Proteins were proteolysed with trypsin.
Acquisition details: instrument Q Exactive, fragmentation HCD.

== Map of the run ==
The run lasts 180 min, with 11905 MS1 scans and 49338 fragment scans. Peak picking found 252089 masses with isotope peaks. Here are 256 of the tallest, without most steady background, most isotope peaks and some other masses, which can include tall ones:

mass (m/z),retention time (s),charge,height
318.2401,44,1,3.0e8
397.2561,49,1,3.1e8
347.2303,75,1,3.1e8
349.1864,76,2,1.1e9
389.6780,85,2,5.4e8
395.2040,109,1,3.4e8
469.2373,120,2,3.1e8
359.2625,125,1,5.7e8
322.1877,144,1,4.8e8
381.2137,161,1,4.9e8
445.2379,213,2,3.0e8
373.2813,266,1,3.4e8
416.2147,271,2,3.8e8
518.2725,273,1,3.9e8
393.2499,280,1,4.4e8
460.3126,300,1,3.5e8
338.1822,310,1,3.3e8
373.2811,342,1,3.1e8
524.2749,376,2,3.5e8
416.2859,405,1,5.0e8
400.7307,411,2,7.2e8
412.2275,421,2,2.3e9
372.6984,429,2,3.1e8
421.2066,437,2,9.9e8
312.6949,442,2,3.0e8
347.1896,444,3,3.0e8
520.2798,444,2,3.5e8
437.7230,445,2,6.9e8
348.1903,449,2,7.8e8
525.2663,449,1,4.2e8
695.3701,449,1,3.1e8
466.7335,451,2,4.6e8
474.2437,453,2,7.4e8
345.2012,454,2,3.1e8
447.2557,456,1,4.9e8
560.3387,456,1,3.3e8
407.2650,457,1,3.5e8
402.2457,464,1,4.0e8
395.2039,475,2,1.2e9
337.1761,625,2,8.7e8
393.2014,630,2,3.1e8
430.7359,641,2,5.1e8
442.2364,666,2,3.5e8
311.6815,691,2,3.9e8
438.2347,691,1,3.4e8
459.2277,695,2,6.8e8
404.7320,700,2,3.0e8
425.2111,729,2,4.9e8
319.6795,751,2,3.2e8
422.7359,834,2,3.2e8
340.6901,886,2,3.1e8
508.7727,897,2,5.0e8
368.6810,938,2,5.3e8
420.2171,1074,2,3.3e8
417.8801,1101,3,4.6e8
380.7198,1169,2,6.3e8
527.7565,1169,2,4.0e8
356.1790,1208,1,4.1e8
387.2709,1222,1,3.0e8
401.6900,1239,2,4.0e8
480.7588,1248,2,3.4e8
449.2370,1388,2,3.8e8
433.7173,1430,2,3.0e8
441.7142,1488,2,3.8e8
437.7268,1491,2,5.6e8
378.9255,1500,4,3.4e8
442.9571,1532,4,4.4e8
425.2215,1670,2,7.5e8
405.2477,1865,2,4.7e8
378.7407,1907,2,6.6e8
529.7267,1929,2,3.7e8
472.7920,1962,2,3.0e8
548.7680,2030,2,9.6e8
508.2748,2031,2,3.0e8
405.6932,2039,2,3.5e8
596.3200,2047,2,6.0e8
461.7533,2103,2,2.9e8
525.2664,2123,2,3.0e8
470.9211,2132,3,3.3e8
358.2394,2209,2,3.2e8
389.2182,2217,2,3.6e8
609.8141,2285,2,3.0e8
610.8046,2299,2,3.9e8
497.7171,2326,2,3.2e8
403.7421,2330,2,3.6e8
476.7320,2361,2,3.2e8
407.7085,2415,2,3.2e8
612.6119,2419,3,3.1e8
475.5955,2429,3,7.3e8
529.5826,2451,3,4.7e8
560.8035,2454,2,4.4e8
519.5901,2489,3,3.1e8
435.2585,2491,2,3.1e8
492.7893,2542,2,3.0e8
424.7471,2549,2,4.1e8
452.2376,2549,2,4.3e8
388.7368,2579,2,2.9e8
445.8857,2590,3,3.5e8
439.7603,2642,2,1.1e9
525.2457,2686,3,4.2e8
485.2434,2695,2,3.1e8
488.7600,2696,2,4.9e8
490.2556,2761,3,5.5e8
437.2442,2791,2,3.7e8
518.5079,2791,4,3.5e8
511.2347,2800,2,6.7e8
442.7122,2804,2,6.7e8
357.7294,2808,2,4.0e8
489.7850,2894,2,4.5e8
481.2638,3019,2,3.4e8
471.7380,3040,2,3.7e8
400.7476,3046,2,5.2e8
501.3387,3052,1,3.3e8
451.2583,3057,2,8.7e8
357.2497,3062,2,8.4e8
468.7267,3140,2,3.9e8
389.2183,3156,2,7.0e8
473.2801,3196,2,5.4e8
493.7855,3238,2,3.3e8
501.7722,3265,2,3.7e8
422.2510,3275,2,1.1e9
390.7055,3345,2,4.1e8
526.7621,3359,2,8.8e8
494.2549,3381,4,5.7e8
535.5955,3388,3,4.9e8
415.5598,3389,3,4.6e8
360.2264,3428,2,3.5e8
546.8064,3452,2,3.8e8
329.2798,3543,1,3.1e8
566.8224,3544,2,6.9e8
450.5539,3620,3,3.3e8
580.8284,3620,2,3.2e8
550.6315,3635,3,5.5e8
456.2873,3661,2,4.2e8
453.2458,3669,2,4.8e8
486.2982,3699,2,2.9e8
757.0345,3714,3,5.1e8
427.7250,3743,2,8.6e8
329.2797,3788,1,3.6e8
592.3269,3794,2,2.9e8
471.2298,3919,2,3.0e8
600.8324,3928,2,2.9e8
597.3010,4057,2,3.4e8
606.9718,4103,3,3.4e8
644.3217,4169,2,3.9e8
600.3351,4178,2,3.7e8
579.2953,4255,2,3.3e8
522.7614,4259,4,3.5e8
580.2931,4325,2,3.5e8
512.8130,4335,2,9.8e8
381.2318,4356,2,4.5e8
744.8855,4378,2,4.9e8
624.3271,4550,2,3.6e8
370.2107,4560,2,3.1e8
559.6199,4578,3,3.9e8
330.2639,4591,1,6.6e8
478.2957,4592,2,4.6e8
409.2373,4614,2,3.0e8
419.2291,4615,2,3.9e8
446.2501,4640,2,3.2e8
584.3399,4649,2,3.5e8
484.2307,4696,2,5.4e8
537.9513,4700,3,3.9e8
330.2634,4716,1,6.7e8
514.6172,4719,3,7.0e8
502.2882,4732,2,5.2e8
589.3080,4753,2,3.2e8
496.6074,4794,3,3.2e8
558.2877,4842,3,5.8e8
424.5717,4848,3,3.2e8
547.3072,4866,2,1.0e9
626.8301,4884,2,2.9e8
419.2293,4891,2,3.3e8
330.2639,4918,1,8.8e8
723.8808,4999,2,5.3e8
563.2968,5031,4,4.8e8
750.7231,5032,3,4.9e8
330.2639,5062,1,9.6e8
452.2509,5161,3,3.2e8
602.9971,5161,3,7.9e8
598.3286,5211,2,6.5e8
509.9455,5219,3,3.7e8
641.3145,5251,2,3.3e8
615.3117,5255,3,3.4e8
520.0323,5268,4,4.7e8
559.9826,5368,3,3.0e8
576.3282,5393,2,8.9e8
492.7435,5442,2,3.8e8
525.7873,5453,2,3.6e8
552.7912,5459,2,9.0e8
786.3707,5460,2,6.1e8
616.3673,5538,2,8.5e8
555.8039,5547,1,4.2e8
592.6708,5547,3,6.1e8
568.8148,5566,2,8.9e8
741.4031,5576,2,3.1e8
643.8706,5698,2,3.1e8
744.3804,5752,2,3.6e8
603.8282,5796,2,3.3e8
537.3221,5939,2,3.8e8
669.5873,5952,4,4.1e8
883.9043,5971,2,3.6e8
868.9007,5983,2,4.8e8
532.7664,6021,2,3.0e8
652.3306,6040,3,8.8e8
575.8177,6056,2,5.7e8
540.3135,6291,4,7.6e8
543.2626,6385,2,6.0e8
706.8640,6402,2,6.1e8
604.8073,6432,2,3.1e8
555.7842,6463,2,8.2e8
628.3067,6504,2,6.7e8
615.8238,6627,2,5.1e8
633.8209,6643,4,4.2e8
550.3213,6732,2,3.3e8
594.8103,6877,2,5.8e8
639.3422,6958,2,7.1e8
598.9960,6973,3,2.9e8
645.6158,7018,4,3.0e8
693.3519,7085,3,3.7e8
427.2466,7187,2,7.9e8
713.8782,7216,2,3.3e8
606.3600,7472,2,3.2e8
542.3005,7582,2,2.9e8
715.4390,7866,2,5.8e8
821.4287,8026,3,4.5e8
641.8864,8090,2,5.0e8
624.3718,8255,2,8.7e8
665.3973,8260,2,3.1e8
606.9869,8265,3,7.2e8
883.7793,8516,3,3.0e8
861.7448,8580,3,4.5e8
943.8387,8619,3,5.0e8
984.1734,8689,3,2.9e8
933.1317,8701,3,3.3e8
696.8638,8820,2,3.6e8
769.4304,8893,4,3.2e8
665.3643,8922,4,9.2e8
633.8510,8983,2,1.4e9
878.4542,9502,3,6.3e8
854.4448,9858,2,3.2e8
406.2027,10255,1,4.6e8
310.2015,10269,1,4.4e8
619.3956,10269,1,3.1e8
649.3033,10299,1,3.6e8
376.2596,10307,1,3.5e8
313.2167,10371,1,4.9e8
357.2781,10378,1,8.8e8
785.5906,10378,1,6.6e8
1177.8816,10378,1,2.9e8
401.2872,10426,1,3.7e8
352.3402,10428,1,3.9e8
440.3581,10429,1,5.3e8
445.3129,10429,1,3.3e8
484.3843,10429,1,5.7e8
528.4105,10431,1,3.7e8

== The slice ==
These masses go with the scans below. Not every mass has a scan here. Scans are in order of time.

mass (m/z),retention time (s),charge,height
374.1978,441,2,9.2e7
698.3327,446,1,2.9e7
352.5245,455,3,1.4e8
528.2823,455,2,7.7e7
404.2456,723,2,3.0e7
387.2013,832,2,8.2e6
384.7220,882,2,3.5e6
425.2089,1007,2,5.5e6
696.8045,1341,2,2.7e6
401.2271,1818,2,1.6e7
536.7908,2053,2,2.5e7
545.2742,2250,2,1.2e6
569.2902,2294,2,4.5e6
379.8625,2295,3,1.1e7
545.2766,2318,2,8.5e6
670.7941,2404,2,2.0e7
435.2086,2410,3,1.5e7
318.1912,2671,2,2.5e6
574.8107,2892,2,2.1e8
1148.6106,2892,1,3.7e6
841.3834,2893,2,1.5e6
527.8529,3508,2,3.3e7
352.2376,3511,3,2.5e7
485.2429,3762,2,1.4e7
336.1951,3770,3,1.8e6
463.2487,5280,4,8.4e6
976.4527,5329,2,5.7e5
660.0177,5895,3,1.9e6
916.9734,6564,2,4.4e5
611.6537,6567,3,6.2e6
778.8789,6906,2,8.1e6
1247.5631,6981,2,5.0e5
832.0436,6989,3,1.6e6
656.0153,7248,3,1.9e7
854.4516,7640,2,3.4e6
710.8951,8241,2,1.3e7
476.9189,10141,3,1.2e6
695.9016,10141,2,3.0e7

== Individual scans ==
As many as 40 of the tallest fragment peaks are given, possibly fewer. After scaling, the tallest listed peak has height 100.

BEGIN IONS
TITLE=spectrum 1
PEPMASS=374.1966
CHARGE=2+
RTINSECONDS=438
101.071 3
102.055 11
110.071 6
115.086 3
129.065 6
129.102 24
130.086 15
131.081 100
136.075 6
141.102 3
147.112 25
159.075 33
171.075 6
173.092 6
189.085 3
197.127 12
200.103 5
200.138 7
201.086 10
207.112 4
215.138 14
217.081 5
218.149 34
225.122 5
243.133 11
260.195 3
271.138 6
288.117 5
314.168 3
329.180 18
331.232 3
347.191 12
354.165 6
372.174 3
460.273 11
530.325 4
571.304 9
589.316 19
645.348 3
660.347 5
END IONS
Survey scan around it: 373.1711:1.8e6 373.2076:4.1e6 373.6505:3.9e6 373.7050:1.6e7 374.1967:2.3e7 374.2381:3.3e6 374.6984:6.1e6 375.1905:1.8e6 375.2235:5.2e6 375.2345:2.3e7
Fragment matches: 147.112: y1 +K, 218.149: y2 +A, 347.191: y3 +E, 460.273: y4 +I, 589.316: y5 +E, 660.347: y6 +A, 159.075: b2 +SA, 288.117: b3 +E, 129.102: y1-H2O, 130.086: y1-NH3, 200.138: y2-H2O, 329.180: y3-H2O, 571.304: y5-H2O, 131.081: a2, 173.092: internal-AE-CO, 201.086: internal-AE, 215.138: internal-EI-CO, 225.122: internal-EI-H2O, 243.133: internal-EI, 314.168: internal-AEI, 354.165: internal-EIE-H2O, 372.174: internal-EIE, 102.055: imm. E
Suggested sequence: SAEIEAK
Chance of being right: 99%

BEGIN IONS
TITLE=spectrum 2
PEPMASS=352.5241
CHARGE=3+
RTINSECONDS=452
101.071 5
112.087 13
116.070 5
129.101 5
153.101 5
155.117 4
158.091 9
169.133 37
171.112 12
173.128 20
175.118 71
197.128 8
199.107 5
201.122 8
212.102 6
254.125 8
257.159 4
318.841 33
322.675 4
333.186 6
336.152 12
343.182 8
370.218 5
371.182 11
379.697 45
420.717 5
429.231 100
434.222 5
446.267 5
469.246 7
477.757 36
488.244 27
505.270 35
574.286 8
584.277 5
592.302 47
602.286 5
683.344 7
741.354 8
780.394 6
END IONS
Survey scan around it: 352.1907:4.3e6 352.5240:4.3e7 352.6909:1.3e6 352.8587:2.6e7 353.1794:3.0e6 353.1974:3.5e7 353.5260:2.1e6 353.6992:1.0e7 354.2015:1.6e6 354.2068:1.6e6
Fragment matches: 175.118: y1 +R, 488.244: y4 +PTD, 322.675: y5^2+ +R, 379.697: y6^2+ +N, 429.231: y7^2+ +V, 477.757: y8^2+ +P, 318.841: y8^3+, 199.107: b2 +TP, 333.186: b6^2+, 158.091: y1-NH3, 741.354: y6-NH3, 371.182: y6-NH3^2+, 420.717: y7-NH3^2+, 469.246: y8-NH3^2+, 171.112: a2, 169.133: internal-PV-CO, 197.128: internal-PV, 370.218: internal-VNR, 112.087: imm. R-NH3
Suggested sequence: TPVNRPTDR
Chance of being right: 99%

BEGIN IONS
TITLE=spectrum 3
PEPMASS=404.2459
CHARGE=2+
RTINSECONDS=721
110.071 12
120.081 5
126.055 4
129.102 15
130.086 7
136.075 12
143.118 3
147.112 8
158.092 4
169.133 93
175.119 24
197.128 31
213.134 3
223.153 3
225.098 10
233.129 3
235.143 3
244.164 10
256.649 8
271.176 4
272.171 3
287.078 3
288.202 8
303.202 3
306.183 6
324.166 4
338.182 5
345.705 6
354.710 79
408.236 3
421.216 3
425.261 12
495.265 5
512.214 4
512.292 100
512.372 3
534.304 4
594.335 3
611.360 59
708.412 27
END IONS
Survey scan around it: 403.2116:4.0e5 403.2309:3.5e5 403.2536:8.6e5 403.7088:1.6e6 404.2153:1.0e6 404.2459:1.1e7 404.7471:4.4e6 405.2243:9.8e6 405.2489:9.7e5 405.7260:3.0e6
Fragment matches: 175.119: y1 +R, 288.202: y2 +I, 425.261: y3 +H, 512.292: y4 +S, 256.649: y4^2+, 611.360: y5 +V, 306.183: y5^2+, 708.412: y6 +P, 354.710: y6^2+, 197.128: b2 +VP, 158.092: y1-NH3, 271.176: y2-NH3, 408.236: y3-NH3, 495.265: y4-NH3, 594.335: y5-NH3, 345.705: y6-H2O^2+, 169.133: a2, 225.098: internal-SH, 324.166: internal-VSH, 338.182: internal-SHI, 421.216: internal-PVSH, 534.304: internal-PVSHI, 110.071: imm. H
Suggested sequence: VPVSHIR
Chance of being right: 99%

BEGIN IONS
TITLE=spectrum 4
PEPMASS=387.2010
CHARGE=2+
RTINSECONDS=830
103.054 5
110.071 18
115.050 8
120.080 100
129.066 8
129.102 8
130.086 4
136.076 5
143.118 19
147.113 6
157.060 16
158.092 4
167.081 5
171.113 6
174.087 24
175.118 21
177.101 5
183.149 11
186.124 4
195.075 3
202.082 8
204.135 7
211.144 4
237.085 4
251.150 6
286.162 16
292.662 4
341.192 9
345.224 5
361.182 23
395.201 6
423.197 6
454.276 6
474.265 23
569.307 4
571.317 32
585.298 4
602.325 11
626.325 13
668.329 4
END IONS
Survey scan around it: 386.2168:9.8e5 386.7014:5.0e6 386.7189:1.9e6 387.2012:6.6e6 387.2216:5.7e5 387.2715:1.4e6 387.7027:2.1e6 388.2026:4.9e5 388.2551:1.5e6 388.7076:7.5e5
Fragment matches: 147.113: y1 +K, 204.135: y2 +G, 341.192: y3 +H, 454.276: y4 +L, 569.307: y5 +D, 626.325: y6 +G, 129.102: y1-H2O, 130.086: y1-NH3, 186.124: y2-H2O, 177.101: a2, 423.197: internal-GDLH, 110.071: imm. H, 120.080: imm. F
Suggested sequence: FGDLHGK
Chance of being right: 99%

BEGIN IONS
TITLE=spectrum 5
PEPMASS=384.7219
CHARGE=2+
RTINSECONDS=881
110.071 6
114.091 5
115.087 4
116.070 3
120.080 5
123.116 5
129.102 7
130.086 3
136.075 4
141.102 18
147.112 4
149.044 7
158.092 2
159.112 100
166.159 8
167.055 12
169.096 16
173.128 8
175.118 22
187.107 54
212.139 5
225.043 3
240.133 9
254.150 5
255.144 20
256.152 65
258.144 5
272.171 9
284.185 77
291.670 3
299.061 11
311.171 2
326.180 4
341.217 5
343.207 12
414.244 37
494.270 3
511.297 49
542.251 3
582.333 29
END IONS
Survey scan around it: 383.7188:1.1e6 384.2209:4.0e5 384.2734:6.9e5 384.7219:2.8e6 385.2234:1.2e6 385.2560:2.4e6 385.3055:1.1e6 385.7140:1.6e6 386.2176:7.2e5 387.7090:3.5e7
Fragment matches: 175.118: y1 +R, 272.171: y2 +P, 343.207: y3 +A, 414.244: y4 +A, 511.297: y5 +P, 256.152: y5^2+, 582.333: y6 +A, 291.670: y6^2+, 187.107: b2 +SV, 258.144: b3 +A, 158.092: y1-NH3, 255.144: y2-NH3, 326.180: y3-NH3, 494.270: y5-NH3, 169.096: b2-H2O, 240.133: b3-H2O, 159.112: a2, 311.171: internal-APAA
Suggested sequence: SVAPAAPR
Chance of being right: 99%

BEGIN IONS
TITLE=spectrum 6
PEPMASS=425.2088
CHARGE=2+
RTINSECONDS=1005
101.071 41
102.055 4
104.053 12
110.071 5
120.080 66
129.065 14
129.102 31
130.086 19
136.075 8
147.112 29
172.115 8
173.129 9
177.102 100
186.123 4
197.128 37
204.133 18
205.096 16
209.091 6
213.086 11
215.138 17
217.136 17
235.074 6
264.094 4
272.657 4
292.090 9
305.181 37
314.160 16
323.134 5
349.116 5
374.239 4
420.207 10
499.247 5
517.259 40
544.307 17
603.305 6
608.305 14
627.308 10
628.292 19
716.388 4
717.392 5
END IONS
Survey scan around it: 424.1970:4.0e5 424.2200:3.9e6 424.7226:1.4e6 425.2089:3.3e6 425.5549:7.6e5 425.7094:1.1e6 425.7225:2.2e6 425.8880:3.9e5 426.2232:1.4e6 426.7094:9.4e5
Fragment matches: 147.112: y1 +K, 204.133: y2 +G, 305.181: y3 +T, 420.207: y4 +D, 517.259: y5 +P, 205.096: b2 +GF, 129.102: y1-H2O, 130.086: y1-NH3, 186.123: y2-H2O, 499.247: y5-H2O, 627.308: y6-H2O, 628.292: y6-NH3, 314.160: y6-H2O^2+, 177.102: a2, 213.086: internal-PD, 101.071: imm. Q, 120.080: imm. F
Suggested sequence: GFQPDTGK
Chance of being right: 98%

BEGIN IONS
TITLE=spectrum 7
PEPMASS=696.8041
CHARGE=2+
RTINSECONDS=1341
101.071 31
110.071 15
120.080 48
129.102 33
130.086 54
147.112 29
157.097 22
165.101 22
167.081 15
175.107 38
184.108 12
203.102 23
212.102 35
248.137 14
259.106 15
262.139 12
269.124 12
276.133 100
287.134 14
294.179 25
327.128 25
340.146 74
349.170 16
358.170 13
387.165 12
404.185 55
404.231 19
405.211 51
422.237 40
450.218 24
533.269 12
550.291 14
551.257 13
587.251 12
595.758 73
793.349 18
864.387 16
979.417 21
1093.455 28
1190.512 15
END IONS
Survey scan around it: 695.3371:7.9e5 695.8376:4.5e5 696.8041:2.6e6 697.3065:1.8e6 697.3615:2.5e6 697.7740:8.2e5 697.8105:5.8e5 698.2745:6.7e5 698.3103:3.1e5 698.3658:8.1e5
Fragment matches: 147.112: y1 +K, 262.139: y2 +D, 349.170: y3 +S, 450.218: y4 +T, 793.349: y7 +DEV, 864.387: y8 +A, 979.417: y9 +D, 1093.455: y10 +N, 1190.512: y11 +P, 595.758: y11^2+, 203.102: b2 +TT, 129.102: y1-H2O, 130.086: y1-NH3, 587.251: y11-NH3^2+, 175.107: a2, 327.128: internal-PND
Suggested sequence: TTPNDADEVTSDK
Chance of being right: 99%

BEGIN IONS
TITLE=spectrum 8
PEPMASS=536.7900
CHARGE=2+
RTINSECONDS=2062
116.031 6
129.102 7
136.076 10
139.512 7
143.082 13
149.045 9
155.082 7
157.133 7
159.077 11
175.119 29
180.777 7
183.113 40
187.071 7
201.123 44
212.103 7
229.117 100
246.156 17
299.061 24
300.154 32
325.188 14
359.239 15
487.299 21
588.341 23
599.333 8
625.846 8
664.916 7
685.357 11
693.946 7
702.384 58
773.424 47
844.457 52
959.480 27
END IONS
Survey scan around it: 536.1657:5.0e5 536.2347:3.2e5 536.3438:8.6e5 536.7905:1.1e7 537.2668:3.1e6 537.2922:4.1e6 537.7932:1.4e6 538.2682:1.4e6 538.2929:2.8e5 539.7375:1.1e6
Fragment matches: 175.119: y1 +R, 246.156: y2 +A, 359.239: y3 +L, 487.299: y4 +Q, 588.341: y5 +T, 702.384: y6 +N, 773.424: y7 +A, 844.457: y8 +A, 959.480: y9 +D, 229.117: b2 +LD, 300.154: b3 +A, 685.357: y6-NH3, 201.123: a2, 143.082: internal-AA, 159.077: internal-DA-CO, 187.071: internal-DA
Suggested sequence: LDAANTQLAR
Chance of being right: 99%

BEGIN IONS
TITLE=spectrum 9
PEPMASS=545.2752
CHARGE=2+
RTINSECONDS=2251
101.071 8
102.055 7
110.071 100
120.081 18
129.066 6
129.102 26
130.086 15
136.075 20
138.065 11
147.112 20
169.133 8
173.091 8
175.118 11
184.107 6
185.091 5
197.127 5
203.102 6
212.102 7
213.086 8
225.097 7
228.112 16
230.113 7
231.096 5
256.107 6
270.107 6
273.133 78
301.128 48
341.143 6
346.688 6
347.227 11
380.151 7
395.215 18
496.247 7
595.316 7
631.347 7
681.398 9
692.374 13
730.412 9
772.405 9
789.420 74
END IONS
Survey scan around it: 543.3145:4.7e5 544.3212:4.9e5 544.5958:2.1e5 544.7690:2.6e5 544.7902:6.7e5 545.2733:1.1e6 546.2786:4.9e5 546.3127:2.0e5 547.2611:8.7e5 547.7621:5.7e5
Fragment matches: 175.118: y1 +R, 496.247: y4 +FSS, 595.316: y5 +V, 692.374: y6 +P, 346.688: y6^2+, 789.420: y7 +P, 395.215: y7^2+, 301.128: b2 +HY, 273.133: a2, 169.133: internal-PV-CO, 197.127: internal-PV, 110.071: imm. H, 120.081: imm. F, 136.075: imm. Y
Suggested sequence: HYPPVFSSR
Chance of being right: 99%

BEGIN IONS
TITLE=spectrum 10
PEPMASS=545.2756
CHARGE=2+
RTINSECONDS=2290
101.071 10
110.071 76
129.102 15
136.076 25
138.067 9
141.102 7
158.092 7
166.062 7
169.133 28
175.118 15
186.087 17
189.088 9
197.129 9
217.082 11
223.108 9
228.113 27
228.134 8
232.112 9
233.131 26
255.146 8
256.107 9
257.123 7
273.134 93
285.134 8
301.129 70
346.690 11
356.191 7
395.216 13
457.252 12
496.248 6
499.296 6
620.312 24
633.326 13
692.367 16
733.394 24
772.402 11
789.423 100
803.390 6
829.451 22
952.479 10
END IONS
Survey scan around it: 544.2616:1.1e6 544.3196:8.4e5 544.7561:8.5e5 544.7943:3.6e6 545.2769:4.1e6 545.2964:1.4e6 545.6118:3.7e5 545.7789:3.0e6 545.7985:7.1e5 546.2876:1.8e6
The same precursor as scan 9. Recurring here: that scan's b2, y1, y4, y6, y6^2+, y7 and y7^2+.
Fragment matches: 175.118: y1 +R, 496.248: y4 +FSS, 692.367: y6 +PV, 346.690: y6^2+, 789.423: y7 +P, 395.216: y7^2+, 952.479: y8 +Y, 301.129: b2 +HY, 158.092: y1-NH3, 772.402: y7-NH3, 273.134: a2, 169.133: internal-PV-CO, 197.129: internal-PV, 110.071: imm. H, 136.076: imm. Y
Suggested sequence: HYPPVFSSR
Chance of being right: 99%
Further peaks fit a co-eluting peptide: NAAVYAGPAVR [z=2] - 186.087: b2, 257.123: b3, 356.191: b4, 499.296: y5, 733.394: y7

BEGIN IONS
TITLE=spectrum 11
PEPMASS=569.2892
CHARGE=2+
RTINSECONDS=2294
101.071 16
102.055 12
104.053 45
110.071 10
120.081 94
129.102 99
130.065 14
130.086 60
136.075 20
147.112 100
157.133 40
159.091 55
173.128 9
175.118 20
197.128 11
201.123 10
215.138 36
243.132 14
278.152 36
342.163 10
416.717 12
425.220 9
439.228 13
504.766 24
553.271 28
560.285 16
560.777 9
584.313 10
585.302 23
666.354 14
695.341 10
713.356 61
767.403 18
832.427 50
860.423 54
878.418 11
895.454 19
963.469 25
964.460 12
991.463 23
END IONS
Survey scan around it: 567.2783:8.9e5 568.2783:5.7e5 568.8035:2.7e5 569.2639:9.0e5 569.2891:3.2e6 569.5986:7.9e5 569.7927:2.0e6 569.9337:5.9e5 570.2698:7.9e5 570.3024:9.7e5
Fragment matches: 147.112: y1 +K, 278.152: y2 +M, 425.220: y3 +F, 504.766: y8^2+, 243.132: b2 +EL, 585.302: b5 +RGE, 713.356: b6 +Q, 860.423: b7 +F, 991.463: b8 +M, 129.102: y1-H2O, 130.086: y1-NH3, 878.418: y7-NH3, 439.228: b4-NH3, 695.341: b6-H2O, 102.055: a1, 215.138: a2, 832.427: a7, 963.469: a8, 560.285: prec-H2O^2+, 560.777: prec-NH3^2+, 101.071: imm. Q, 104.053: imm. M, 120.081: imm. F
Suggested sequence: ELRGEQFMK
Chance of being right: 99%

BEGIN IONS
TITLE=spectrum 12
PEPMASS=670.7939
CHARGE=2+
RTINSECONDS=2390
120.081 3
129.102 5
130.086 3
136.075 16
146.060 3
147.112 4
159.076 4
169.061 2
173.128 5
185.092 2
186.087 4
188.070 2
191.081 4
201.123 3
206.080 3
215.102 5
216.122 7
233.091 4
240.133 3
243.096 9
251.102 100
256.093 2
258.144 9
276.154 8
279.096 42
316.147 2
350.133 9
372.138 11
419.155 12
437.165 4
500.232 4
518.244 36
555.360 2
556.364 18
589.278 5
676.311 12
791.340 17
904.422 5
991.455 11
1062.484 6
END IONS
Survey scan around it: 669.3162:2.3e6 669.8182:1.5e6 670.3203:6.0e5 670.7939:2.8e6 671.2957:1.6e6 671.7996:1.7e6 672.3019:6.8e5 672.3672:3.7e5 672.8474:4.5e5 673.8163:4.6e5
Fragment matches: 147.112: y1 +K, 276.154: y2 +E, 518.244: y4 +P[+15.9949]E, 589.278: y5 +A, 676.311: y6 +S, 791.340: y7 +D, 904.422: y8 +I, 991.455: y9 +S, 1062.484: y10 +A, 279.096: b2 +DY, 350.133: b3 +A, 437.165: b4 +S, 129.102: y1-H2O, 130.086: y1-NH3, 258.144: y2-H2O, 500.232: y4-H2O, 419.155: b4-H2O, 251.102: a2, 159.076: internal-AS, 173.128: internal-SI-CO, 185.092: internal-AP[+15.9949], 201.123: internal-SI, 215.102: internal-P[+15.9949]E-CO, 243.096: internal-P[+15.9949]E, 316.147: internal-SID, 372.138: internal-P[+15.9949]EE, 136.075: imm. Y
Suggested sequence: DYASIDSAP[+15.9949]EEK
Chance of being right: 75%
Not ruled out: another sequence or form (25%)

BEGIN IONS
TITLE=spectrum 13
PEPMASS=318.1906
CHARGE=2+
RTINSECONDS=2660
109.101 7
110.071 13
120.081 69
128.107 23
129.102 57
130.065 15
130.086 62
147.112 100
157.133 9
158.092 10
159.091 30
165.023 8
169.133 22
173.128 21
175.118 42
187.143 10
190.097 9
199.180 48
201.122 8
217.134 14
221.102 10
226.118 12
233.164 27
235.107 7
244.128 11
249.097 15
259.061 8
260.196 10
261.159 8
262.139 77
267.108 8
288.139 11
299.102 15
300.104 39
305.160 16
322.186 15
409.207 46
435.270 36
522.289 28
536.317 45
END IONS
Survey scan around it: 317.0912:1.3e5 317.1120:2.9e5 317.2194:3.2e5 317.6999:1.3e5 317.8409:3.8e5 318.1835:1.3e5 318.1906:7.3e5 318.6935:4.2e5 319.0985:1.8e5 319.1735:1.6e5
Fragment matches: no ion series assigned
Suggested sequence: no peptide assigned

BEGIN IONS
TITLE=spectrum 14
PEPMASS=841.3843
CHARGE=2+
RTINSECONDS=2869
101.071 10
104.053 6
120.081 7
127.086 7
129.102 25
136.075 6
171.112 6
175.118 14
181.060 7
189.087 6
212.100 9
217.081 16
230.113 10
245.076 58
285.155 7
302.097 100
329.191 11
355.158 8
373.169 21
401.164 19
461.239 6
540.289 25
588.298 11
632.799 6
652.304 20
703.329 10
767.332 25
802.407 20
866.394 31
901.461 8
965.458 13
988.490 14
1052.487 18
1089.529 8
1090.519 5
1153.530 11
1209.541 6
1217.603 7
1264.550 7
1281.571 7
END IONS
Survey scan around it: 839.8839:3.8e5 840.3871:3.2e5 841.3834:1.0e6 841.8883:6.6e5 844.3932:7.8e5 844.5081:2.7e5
Fragment matches: 175.118: y1 +R, 652.304: y5, 767.332: y6 +D, 866.394: y7 +V, 965.458: y8 +V, 1052.487: y9 +S, 1153.530: y10 +T, 245.076: b2 +DE, 302.097: b3 +G, 401.164: b4 +V, 703.329: y6-CH4SO, 1217.603: y11-CH4SO, 632.799: y11-NH3^2+, 217.081: a2, 373.169: a4, 189.087: internal-TS, 212.100: internal-QT-H2O, 230.113: internal-QT, 285.155: internal-GVQ, 101.071: imm. Q, 104.053: imm. M
Suggested sequence: DEGVQTSVVDTM[+15.9949]QTR
Chance of being right: 99%

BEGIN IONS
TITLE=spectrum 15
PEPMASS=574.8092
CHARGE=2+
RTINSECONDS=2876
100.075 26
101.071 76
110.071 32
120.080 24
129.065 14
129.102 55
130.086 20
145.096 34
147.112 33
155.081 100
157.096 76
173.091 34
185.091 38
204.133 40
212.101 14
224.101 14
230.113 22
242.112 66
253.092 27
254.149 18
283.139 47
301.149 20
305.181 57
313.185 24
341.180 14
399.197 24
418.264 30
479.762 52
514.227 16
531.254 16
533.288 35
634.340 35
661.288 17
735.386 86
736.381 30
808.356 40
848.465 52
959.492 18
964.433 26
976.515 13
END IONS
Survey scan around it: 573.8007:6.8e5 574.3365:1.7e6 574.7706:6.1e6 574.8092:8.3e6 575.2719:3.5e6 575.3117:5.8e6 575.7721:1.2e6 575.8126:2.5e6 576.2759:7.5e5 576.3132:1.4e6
Fragment matches: 147.112: y1 +K, 204.133: y2 +G, 305.181: y3 +T, 418.264: y4 +L, 533.288: y5 +D, 634.340: y6 +T, 735.386: y7 +T, 848.465: y8 +L, 976.515: y9 +Q, 173.091: b2 +AT, 301.149: b3 +Q, 129.102: y1-H2O, 130.086: y1-NH3, 959.492: y9-NH3, 479.762: y9-H2O^2+, 155.081: b2-H2O, 283.139: b3-H2O, 145.096: a2, 212.101: internal-TQ-H2O, 230.113: internal-TQ, 101.071: imm. Q
Suggested sequence: ATQLTTDLTGK
Chance of being right: 99%
Further peaks fit a co-eluting peptide: SPGVFFDHDK [z=2] - 185.091: b2, 242.112: b3, 341.180: b4, 399.197: y3, 514.227: y4, 661.288: y5, 808.356: y6

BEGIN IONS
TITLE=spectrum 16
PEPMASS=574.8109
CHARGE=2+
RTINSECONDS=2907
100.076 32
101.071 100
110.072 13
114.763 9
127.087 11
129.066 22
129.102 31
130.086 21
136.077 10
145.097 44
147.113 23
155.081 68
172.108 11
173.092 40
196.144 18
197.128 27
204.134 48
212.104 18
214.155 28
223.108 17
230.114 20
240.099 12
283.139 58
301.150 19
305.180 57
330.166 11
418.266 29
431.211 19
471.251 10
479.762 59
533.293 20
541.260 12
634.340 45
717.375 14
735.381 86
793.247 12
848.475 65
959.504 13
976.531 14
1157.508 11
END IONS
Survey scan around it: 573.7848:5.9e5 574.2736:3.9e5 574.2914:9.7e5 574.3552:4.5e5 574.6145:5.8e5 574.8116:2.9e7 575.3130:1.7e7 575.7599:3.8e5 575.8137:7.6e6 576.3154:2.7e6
The same precursor as scan 15. Recurring here: that scan's y2, y3, y4, y5, y6, y7, y8 and y9.
Fragment matches: 147.113: y1 +K, 204.134: y2 +G, 305.180: y3 +T, 418.266: y4 +L, 533.293: y5 +D, 634.340: y6 +T, 735.381: y7 +T, 848.475: y8 +L, 976.531: y9 +Q, 173.092: b2 +AT, 301.150: b3 +Q, 129.102: y1-H2O, 130.086: y1-NH3, 717.375: y7-H2O, 959.504: y9-NH3, 479.762: y9-H2O^2+, 155.081: b2-H2O, 283.139: b3-H2O, 145.097: a2, 212.104: internal-TQ-H2O, 230.114: internal-TQ, 330.166: internal-TDL, 431.211: internal-LTTD, 101.071: imm. Q
Suggested sequence: ATQLTTDLTGK
Chance of being right: 99%

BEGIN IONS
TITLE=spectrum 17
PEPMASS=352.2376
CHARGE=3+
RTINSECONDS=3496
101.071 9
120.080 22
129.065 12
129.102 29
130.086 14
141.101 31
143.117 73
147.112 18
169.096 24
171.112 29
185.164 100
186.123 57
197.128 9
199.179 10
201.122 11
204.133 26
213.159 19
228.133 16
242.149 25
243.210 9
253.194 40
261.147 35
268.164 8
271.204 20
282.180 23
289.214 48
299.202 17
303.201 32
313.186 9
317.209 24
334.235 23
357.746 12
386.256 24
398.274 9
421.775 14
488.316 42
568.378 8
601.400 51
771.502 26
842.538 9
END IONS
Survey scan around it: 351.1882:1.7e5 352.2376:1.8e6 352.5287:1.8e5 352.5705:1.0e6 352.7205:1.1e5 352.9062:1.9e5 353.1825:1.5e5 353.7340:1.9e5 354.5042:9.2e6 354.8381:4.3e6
Fragment matches: 147.112: y1 +K, 204.133: y2 +G, 303.201: y3 +V, 488.316: y4 +K[+57.0215], 601.400: y5 +L, 357.746: y6^2+ +L, 771.502: y7 +G, 386.256: y7^2+, 842.538: y8 +A, 421.775: y8^2+, 213.159: b2 +IV, 129.102: y1-H2O, 130.086: y1-NH3, 186.123: y2-H2O, 185.164: a2, 228.133: internal-VAG, 242.149: internal-AGL, 398.274: internal-LK[+57.0215]V
Suggested sequence: IVAGLLK[+57.0215]VGK
Chance of being right: 90%

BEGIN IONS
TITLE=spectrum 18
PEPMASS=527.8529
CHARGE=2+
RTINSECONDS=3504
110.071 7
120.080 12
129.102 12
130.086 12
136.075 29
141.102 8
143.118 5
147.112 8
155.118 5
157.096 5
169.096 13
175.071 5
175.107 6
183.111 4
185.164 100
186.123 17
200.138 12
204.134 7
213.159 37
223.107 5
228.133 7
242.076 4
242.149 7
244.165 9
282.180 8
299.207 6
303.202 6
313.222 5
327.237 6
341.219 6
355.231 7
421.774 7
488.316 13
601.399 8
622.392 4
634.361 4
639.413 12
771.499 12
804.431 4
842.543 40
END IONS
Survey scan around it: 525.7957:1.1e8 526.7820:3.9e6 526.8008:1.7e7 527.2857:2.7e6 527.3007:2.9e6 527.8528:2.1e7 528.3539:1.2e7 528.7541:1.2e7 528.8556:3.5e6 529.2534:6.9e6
The same neutral mass as scan 17, at another charge and at about the same time. Recurring here: that scan's y1, y2, y3, y4, y5, y7, y8 and y8^2+.
Fragment matches: 147.112: y1 +K, 204.134: y2 +G, 303.202: y3 +V, 488.316: y4 +K[+57.0215], 601.399: y5 +L, 771.499: y7 +GL, 842.543: y8 +A, 421.774: y8^2+, 213.159: b2 +IV, 341.219: b4 +AG, 129.102: y1-H2O, 130.086: y1-NH3, 186.123: y2-H2O, 185.164: a2, 313.222: a4, 157.096: internal-VG, 228.133: internal-VAG, 242.149: internal-AGL, 299.207: internal-LK[+57.0215], 355.231: internal-AGLL
Suggested sequence: IVAGLLK[+57.0215]VGK
Chance of being right: 90%

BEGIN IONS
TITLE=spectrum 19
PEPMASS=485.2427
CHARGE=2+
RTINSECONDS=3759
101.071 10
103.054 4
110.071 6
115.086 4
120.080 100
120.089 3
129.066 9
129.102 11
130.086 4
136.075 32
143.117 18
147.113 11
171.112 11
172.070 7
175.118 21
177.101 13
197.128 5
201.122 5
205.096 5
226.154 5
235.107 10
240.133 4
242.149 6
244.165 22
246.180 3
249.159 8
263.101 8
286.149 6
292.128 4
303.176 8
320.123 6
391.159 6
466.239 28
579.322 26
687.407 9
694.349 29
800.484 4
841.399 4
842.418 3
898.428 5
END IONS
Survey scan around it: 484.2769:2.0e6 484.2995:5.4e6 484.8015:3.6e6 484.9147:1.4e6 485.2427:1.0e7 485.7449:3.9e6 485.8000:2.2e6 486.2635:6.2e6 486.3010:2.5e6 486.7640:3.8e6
Fragment matches: 175.118: y1 +R, 303.176: y2 +Q, 466.239: y3 +Y, 579.322: y4 +I, 694.349: y5 +D, 129.066: b2 +AG, 391.159: b4 +FD, 286.149: y2-NH3, 101.071: a2, 177.101: internal-GF-CO, 205.096: internal-GF, 235.107: internal-FD-CO, 263.101: internal-FD, 292.128: internal-YQ, 320.123: internal-GFD, 120.080: imm. F, 136.075: imm. Y
Suggested sequence: AGFDIYQR
Chance of being right: 99%

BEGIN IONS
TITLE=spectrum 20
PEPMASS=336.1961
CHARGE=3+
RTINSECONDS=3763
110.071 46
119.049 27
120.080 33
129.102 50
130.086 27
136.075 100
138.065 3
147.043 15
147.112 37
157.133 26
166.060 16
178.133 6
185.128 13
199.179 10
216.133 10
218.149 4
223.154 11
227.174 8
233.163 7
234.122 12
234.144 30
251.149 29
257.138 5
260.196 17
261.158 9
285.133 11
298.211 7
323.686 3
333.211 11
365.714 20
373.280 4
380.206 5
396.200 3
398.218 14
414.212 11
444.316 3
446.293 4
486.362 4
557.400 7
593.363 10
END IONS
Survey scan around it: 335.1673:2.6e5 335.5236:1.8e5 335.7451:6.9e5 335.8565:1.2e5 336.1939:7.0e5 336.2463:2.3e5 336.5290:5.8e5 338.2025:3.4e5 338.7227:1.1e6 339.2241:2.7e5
Fragment matches: 147.112: y1 +K, 234.144: y2 +S, 333.211: y3 +V, 446.293: y4 +L, 593.363: y5 +F, 365.714: y6^2+ +H, 414.212: b3 +YLH, 129.102: y1-H2O, 130.086: y1-NH3, 216.133: y2-H2O, 396.200: b3-H2O, 223.154: internal-LH-CO, 233.163: internal-FL-CO, 251.149: internal-LH, 257.138: internal-HF-CO, 261.158: internal-FL, 285.133: internal-HF, 398.218: internal-LHF, 110.071: imm. H, 120.080: imm. F, 136.075: imm. Y
Suggested sequence: YLHFLVSK
Chance of being right: 99%

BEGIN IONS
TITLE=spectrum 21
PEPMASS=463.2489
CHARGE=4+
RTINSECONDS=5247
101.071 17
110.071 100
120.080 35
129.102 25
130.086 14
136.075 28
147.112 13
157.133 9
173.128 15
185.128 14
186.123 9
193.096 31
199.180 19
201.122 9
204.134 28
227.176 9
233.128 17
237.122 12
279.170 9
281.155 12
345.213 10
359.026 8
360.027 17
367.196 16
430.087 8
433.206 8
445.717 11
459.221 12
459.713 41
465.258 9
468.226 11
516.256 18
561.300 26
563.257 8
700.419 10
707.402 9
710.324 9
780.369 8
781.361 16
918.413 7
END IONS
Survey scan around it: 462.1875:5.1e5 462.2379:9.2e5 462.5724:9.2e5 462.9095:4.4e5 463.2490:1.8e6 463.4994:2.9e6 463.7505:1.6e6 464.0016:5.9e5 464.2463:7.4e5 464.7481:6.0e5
Fragment matches: 147.112: y1 +K, 204.134: y2 +G, 367.196: y3 +Y, 561.300: y5 +PP, 281.155: y5^2+, 468.226: b8^2+, 129.102: y1-H2O, 130.086: y1-NH3, 186.123: y2-H2O, 563.257: b5-NH3, 710.324: b6-NH3, 780.369: b7-H2O, 781.361: b7-NH3, 918.413: b8-NH3, 459.221: b8-H2O^2+, 459.713: b8-NH3^2+, 516.256: b9-NH3^2+, 101.071: a1, 199.180: internal-LL-CO, 227.176: internal-LL, 110.071: imm. H, 120.080: imm. F, 136.075: imm. Y
Suggested sequence: QSHLNFAHLLQPPYGK
Chance of being right: 90%

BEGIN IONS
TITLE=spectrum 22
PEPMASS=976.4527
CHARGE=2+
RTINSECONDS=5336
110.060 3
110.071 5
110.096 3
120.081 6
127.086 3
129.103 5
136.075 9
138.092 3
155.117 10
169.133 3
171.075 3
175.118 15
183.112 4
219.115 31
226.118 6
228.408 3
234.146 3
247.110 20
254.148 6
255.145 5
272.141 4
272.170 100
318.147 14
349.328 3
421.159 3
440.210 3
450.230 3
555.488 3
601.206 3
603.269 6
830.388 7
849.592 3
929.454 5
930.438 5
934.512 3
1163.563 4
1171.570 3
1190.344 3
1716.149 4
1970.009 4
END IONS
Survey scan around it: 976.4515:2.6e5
Fragment matches: 175.118: y1 +R, 272.170: y2 +P, 603.269: y5 +ESD, 830.388: y7 +NI, 929.454: y8 +V, 247.110: b2 +M[+15.9949]V, 318.147: b3 +A, 255.145: y2-NH3, 183.112: b2-CH4SO, 254.148: b3-CH4SO, 440.210: b5-CH4SO, 219.115: a2, 136.075: imm. Y
Suggested sequence: M[+15.9949]VAGENYELVNIESDPR
Chance of being right: 90%

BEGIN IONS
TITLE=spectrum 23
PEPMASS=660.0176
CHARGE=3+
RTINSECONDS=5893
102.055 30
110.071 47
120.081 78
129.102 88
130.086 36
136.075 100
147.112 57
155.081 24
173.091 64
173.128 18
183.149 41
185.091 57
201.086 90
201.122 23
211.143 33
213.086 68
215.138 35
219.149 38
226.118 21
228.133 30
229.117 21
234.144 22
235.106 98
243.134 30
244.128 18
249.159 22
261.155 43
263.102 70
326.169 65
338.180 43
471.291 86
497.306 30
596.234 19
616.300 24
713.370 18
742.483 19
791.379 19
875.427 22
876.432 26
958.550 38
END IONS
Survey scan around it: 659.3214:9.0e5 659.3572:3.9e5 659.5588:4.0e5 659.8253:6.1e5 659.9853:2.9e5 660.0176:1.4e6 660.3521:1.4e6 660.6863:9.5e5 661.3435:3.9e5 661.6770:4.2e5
Fragment matches: 147.112: y1 +K, 261.155: y2 +N, 471.291: y4 +PL, 713.370: y12^2+, 213.086: b2 +DP, 326.169: b3 +I, 129.102: y1-H2O, 130.086: y1-NH3, 244.128: y2-NH3, 185.091: a2, 110.071: imm. H, 136.075: imm. Y
Suggested sequence: DPILNQGIDYHQIPLNK
Chance of being right: 90%

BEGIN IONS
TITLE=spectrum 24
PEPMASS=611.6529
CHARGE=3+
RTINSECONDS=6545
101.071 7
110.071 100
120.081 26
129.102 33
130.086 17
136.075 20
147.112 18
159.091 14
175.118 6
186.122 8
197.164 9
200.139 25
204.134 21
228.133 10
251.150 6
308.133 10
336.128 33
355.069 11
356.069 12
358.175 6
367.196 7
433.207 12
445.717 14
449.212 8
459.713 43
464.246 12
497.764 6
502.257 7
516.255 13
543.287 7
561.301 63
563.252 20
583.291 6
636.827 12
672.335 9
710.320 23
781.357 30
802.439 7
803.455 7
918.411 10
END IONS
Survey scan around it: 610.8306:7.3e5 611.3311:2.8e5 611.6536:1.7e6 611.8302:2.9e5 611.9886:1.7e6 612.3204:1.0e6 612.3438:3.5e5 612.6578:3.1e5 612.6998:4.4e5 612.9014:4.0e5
Relative to scan 21, this peptide measures about 17.03 Da lighter. Recurring here: scan 21's y1, y2, y3 and y5. Moved by the same mass, divided by the ion's charge: that scan's b8^2+ to 459.713.
Fragment matches: 147.112: y1 +K, 204.134: y2 +G, 367.196: y3 +Y, 464.246: y4 +P, 561.301: y5 +P, 802.439: y7 +LQ, 336.128: b3 +[-17.0265]-QSH, 449.212: b4 +L, 563.252: b5 +N, 710.320: b6 +F, 781.357: b7 +A, 918.411: b8 +H, 459.713: b8^2+, 516.255: b9^2+ +L, 636.827: b11^2+ +LQ, 129.102: y1-H2O, 130.086: y1-NH3, 186.122: y2-H2O, 672.335: y6-NH3, 308.133: a3, 200.139: internal-LN-CO, 228.133: internal-LN, 251.150: internal-HL, 358.175: internal-PPY, 101.071: imm. Q, 110.071: imm. H, 120.081: imm. F, 136.075: imm. Y
Suggested sequence: [-17.0265]-QSHLNFAHLLQPPYGK
Chance of being right: 99%

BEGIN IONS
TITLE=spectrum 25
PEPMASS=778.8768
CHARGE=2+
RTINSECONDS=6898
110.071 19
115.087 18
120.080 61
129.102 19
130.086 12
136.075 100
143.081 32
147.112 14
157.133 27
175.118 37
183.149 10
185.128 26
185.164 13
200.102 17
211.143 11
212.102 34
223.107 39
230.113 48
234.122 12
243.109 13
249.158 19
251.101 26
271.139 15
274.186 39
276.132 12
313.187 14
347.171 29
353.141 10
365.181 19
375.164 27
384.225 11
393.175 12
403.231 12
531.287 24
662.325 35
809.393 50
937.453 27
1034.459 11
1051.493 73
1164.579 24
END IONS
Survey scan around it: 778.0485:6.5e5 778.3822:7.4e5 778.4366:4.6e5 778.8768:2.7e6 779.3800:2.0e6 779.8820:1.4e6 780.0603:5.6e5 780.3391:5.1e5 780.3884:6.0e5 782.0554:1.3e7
Fragment matches: 175.118: y1 +R, 274.186: y2 +V, 403.231: y3 +E, 531.287: y4 +Q, 662.325: y5 +M, 809.393: y6 +F, 937.453: y7 +Q, 1051.493: y8 +N, 1164.579: y9 +I, 143.081: b2 +AA, 230.113: b3 +S, 393.175: b4 +Y, 1034.459: y8-NH3, 212.102: b3-H2O, 375.164: b4-H2O, 115.087: a2, 365.181: a4, 223.107: internal-SY-CO, 243.109: internal-NQ, 251.101: internal-SY, 276.132: internal-QF, 120.080: imm. F, 136.075: imm. Y
Suggested sequence: AASYINQFMQEVR
Chance of being right: 99%

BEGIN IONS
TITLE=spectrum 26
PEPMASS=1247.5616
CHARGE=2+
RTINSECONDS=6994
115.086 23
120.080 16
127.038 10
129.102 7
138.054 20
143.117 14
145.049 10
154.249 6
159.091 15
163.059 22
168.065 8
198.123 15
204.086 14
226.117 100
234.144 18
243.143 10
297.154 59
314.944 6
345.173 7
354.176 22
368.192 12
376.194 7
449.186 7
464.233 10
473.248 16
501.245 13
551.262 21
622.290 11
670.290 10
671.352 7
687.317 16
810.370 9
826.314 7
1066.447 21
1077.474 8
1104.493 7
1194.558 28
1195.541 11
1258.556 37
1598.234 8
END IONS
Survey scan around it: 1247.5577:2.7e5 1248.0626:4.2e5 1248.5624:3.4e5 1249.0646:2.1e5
Fragment matches: 234.144: y2 +SK, 464.233: y4 +TE, 551.262: y5 +S, 810.370: y8 +STA, 1104.493: y10 +FM[+15.9949], 1258.556: y12 +PG, 671.352: b7, 129.102: y1-H2O, 345.173: y3-H2O, 1194.558: y12-CH4SO, 143.117: a2, 297.154: internal-PQA, 354.176: internal-PQAG, 449.186: internal-PGFM[+15.9949], 501.245: internal-PQAGF, 687.317: internal-PQAGFW, 120.080: imm. F, 159.091: imm. W
Suggested sequence: AVPQAGFWTYDPGFM[+15.9949]STASTESK
Chance of being right: 90%

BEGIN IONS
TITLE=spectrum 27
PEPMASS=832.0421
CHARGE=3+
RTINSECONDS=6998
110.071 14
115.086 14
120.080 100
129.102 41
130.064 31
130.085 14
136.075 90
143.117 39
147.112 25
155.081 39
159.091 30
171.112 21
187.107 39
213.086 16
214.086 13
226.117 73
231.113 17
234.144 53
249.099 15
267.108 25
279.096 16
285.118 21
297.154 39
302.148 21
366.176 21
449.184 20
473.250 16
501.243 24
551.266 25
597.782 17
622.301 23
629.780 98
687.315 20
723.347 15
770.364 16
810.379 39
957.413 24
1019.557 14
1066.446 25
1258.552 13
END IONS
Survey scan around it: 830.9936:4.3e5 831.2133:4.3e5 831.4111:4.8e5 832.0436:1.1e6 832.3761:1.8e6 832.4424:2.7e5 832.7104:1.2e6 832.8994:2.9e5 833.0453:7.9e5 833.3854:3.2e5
The same neutral mass as scan 26, in a different charge state and at about the same time. The peaks in common include scan 26's y2, y5, y8 and y12.
Fragment matches: 147.112: y1 +K, 234.144: y2 +S, 551.266: y5 +STE, 622.301: y6 +A, 723.347: y7 +T, 810.379: y8 +S, 957.413: y9 +M[+15.9949], 1258.552: y12 +PGF, 629.780: y12^2+, 171.112: b2 +AV, 129.102: y1-H2O, 130.085: y1-NH3, 597.782: y12-CH4SO^2+, 143.117: a2, 155.081: internal-PG, 213.086: internal-DP, 226.117: internal-PQ, 279.096: internal-YD, 297.154: internal-PQA, 302.148: internal-PGF, 449.184: internal-PGFM[+15.9949], 501.243: internal-PQAGF, 120.080: imm. F, 136.075: imm. Y, 159.091: imm. W
Suggested sequence: AVPQAGFWTYDPGFM[+15.9949]STASTESK
Chance of being right: 90%

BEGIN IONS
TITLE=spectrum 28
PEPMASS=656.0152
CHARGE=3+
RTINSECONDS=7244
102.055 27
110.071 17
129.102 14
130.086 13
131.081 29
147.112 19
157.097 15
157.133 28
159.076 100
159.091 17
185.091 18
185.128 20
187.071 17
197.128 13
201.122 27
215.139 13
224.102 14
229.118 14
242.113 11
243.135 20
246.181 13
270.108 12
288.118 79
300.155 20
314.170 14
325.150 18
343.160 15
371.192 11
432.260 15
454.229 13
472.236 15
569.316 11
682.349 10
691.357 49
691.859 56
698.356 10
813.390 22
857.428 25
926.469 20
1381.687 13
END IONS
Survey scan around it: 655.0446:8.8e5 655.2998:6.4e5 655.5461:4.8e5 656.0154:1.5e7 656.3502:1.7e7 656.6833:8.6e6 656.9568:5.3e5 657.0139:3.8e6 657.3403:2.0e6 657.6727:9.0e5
Fragment matches: 147.112: y1 +K, 246.181: y2 +V, 432.260: y3 +W, 569.316: y4 +H, 698.356: y5 +E, 813.390: y6 +D, 926.469: y7 +L, 1381.687: y12, 691.357: y12^2+, 159.076: b2 +TG, 288.118: b3 +E, 472.236: b5 +LA, 129.102: y1-H2O, 130.086: y1-NH3, 682.349: y12-H2O^2+, 270.108: b3-H2O, 454.229: b5-H2O, 131.081: a2, 157.097: internal-PS-CO, 157.133: internal-LA-CO, 185.091: internal-PS, 185.128: internal-LA, 187.071: internal-GE, 197.128: internal-TL-H2O, 201.122: internal-LD-CO, 215.139: internal-TL, 224.102: internal-PSG-H2O, 229.118: internal-LD, 242.113: internal-PSG, 243.135: internal-EL, 300.155: internal-GEL, 314.170: internal-ELA, 343.160: internal-PSGT, 371.192: internal-GELA, 102.055: imm. E, 110.071: imm. H, 159.091: imm. W, 691.859: y12^2+ iso1
Suggested sequence: TGELAIPSGTLLDEHWVK
Chance of being right: 99%

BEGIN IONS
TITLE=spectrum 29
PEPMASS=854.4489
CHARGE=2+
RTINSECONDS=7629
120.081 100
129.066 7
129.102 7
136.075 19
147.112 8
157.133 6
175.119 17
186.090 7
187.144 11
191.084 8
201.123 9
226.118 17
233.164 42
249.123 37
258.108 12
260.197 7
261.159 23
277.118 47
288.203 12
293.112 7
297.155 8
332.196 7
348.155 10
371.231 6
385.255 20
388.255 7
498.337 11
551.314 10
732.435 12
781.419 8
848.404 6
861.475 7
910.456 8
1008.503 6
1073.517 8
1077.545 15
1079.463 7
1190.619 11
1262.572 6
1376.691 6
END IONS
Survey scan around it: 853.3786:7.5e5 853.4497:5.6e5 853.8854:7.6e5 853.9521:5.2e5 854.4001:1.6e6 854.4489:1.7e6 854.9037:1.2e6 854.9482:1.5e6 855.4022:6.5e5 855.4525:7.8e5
Fragment matches: 175.119: y1 +R, 288.203: y2 +L, 385.255: y3 +P, 498.337: y4 +L, 732.435: y6 +AY, 861.475: y7 +E, 1077.545: y9 +SE, 1190.619: y10 +L, 1376.691: y12 +GE, 261.159: b2 +FL, 332.196: b3 +A, 233.164: a2, 129.066: internal-AG, 201.123: internal-LS, 258.108: internal-AGE, 120.081: imm. F, 136.075: imm. Y
Suggested sequence: FLAGELSEEAYLPLR
Chance of being right: 99%

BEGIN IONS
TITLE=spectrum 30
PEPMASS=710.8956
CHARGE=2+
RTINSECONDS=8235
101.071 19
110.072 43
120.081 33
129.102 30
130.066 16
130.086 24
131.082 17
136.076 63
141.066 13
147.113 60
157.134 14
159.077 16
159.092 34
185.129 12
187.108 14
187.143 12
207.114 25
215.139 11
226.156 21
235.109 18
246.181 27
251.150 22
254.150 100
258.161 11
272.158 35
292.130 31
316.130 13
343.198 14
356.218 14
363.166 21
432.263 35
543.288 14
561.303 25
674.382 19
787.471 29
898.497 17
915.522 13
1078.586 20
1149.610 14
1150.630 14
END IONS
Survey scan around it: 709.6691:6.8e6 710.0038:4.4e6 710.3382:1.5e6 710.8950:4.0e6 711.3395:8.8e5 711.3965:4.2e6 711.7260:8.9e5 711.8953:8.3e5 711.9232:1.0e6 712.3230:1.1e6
Fragment matches: 147.113: y1 +K, 246.181: y2 +V, 432.263: y3 +W, 561.303: y4 +E, 674.382: y5 +I, 787.471: y6 +L, 915.522: y7 +Q, 1078.586: y8 +Y, 1149.610: y9 +A, 159.077: b2 +GT, 272.158: b3 +I, 343.198: b4 +A, 129.102: y1-H2O, 130.086: y1-NH3, 543.288: y4-H2O, 898.497: y7-NH3, 141.066: b2-H2O, 254.150: b3-H2O, 131.082: a2, 157.134: internal-IA-CO, 185.129: internal-IA, 187.143: internal-TI-CO, 207.114: internal-AY-CO, 215.139: internal-TI, 235.109: internal-AY, 292.130: internal-YQ, 316.130: internal-EW, 356.218: internal-LIE, 363.166: internal-AYQ, 101.071: imm. Q, 136.076: imm. Y, 159.092: imm. W
Suggested sequence: GTIAYQLIEWVK
Chance of being right: 99%

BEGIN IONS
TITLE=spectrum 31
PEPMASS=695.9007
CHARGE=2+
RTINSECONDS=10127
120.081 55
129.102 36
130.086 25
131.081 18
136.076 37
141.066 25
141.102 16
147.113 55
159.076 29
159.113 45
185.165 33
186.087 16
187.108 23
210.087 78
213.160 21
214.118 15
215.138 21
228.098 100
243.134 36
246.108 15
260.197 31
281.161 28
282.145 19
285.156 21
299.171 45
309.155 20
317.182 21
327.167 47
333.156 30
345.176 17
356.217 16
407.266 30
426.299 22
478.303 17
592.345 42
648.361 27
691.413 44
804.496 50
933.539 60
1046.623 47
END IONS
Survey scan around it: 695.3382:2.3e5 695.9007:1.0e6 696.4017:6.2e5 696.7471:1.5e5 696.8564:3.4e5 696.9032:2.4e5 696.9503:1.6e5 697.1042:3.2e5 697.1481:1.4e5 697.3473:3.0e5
Fragment matches: 147.113: y1 +K, 260.197: y2 +I, 407.266: y3 +F, 478.303: y4 +A, 592.345: y5 +N, 691.413: y6 +V, 804.496: y7 +L, 933.539: y8 +E, 1046.623: y9 +L, 159.076: b2 +GT, 246.108: b3 +S, 345.176: b4 +V, 129.102: y1-H2O, 130.086: y1-NH3, 141.066: b2-H2O, 228.098: b3-H2O, 327.167: b4-H2O, 131.081: a2, 317.182: a4, 159.113: internal-SV-CO, 185.165: internal-VL-CO, 186.087: internal-NA, 187.108: internal-SV, 213.160: internal-VL, 214.118: internal-VN, 215.138: internal-LE-CO, 243.134: internal-LE, 285.156: internal-VNA, 333.156: internal-NAF, 356.217: internal-LEL, 120.081: imm. F
Suggested sequence: GTSVLELVNAFIK
Chance of being right: 99%

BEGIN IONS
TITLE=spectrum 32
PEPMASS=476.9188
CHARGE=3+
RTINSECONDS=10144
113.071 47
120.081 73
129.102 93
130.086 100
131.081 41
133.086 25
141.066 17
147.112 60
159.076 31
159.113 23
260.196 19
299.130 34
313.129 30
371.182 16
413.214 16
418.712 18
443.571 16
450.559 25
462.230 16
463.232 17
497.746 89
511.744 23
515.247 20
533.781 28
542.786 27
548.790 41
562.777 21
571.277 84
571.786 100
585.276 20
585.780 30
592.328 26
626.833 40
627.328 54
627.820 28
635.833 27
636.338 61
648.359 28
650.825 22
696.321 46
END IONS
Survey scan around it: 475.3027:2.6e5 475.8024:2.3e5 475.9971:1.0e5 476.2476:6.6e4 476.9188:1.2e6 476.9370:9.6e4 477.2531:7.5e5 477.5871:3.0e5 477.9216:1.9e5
Fragment matches: 147.112: y1 +K, 260.196: y2 +I, 542.786: y9^2+, 592.328: y10^2+ +V, 635.833: y11^2+ +S, 159.076: b2 +GT, 129.102: y1-H2O, 130.086: y1-NH3, 533.781: y9-H2O^2+, 626.833: y11-H2O^2+, 627.328: y11-NH3^2+, 141.066: b2-H2O, 131.081: a2, 120.081: imm. F
Suggested sequence: GTSVLELVNAFIK and a calcium ion in place of two protons (+37.947 Da), position not fixed by the fragments
Chance of being right: 40%
Not ruled out: another sequence or form (60%)

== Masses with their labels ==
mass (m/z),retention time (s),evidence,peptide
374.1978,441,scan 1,SAEIEAK
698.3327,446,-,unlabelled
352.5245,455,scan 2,TPVNRPTDR
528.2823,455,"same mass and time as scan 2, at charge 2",TPVNRPTDR
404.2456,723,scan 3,VPVSHIR
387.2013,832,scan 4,FGDLHGK
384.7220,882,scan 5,SVAPAAPR
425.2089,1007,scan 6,GFQPDTGK
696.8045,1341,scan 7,TTPNDADEVTSDK
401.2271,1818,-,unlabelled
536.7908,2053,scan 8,LDAANTQLAR
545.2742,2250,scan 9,HYPPVFSSR
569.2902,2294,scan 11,ELRGEQFMK
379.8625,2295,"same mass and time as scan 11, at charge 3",ELRGEQFMK
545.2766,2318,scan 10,HYPPVFSSR
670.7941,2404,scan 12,DYASIDSAP[+15.9949]EEK (uncertain)
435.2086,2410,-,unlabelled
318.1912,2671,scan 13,unlabelled
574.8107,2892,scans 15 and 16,ATQLTTDLTGK
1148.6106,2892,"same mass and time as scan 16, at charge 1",ATQLTTDLTGK
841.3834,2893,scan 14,DEGVQTSVVDTM[+15.9949]QTR
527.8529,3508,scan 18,IVAGLLK[+57.0215]VGK
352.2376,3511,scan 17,IVAGLLK[+57.0215]VGK
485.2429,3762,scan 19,AGFDIYQR
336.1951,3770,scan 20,YLHFLVSK
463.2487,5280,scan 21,QSHLNFAHLLQPPYGK
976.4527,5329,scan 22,M[+15.9949]VAGENYELVNIESDPR
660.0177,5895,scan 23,DPILNQGIDYHQIPLNK
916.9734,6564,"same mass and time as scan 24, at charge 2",[-17.0265]-QSHLNFAHLLQPPYGK
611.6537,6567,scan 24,[-17.0265]-QSHLNFAHLLQPPYGK
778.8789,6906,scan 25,AASYINQFMQEVR
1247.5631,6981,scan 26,AVPQAGFWTYDPGFM[+15.9949]STASTESK
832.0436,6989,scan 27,AVPQAGFWTYDPGFM[+15.9949]STASTESK
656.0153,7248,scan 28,TGELAIPSGTLLDEHWVK
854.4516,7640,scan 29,FLAGELSEEAYLPLR
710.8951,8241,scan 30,GTIAYQLIEWVK
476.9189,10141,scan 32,"GTSVLELVNAFIK and a calcium ion in place of two protons (+37.947 Da), position not fixed by the fragments (only a guess)"
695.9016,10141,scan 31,GTSVLELVNAFIK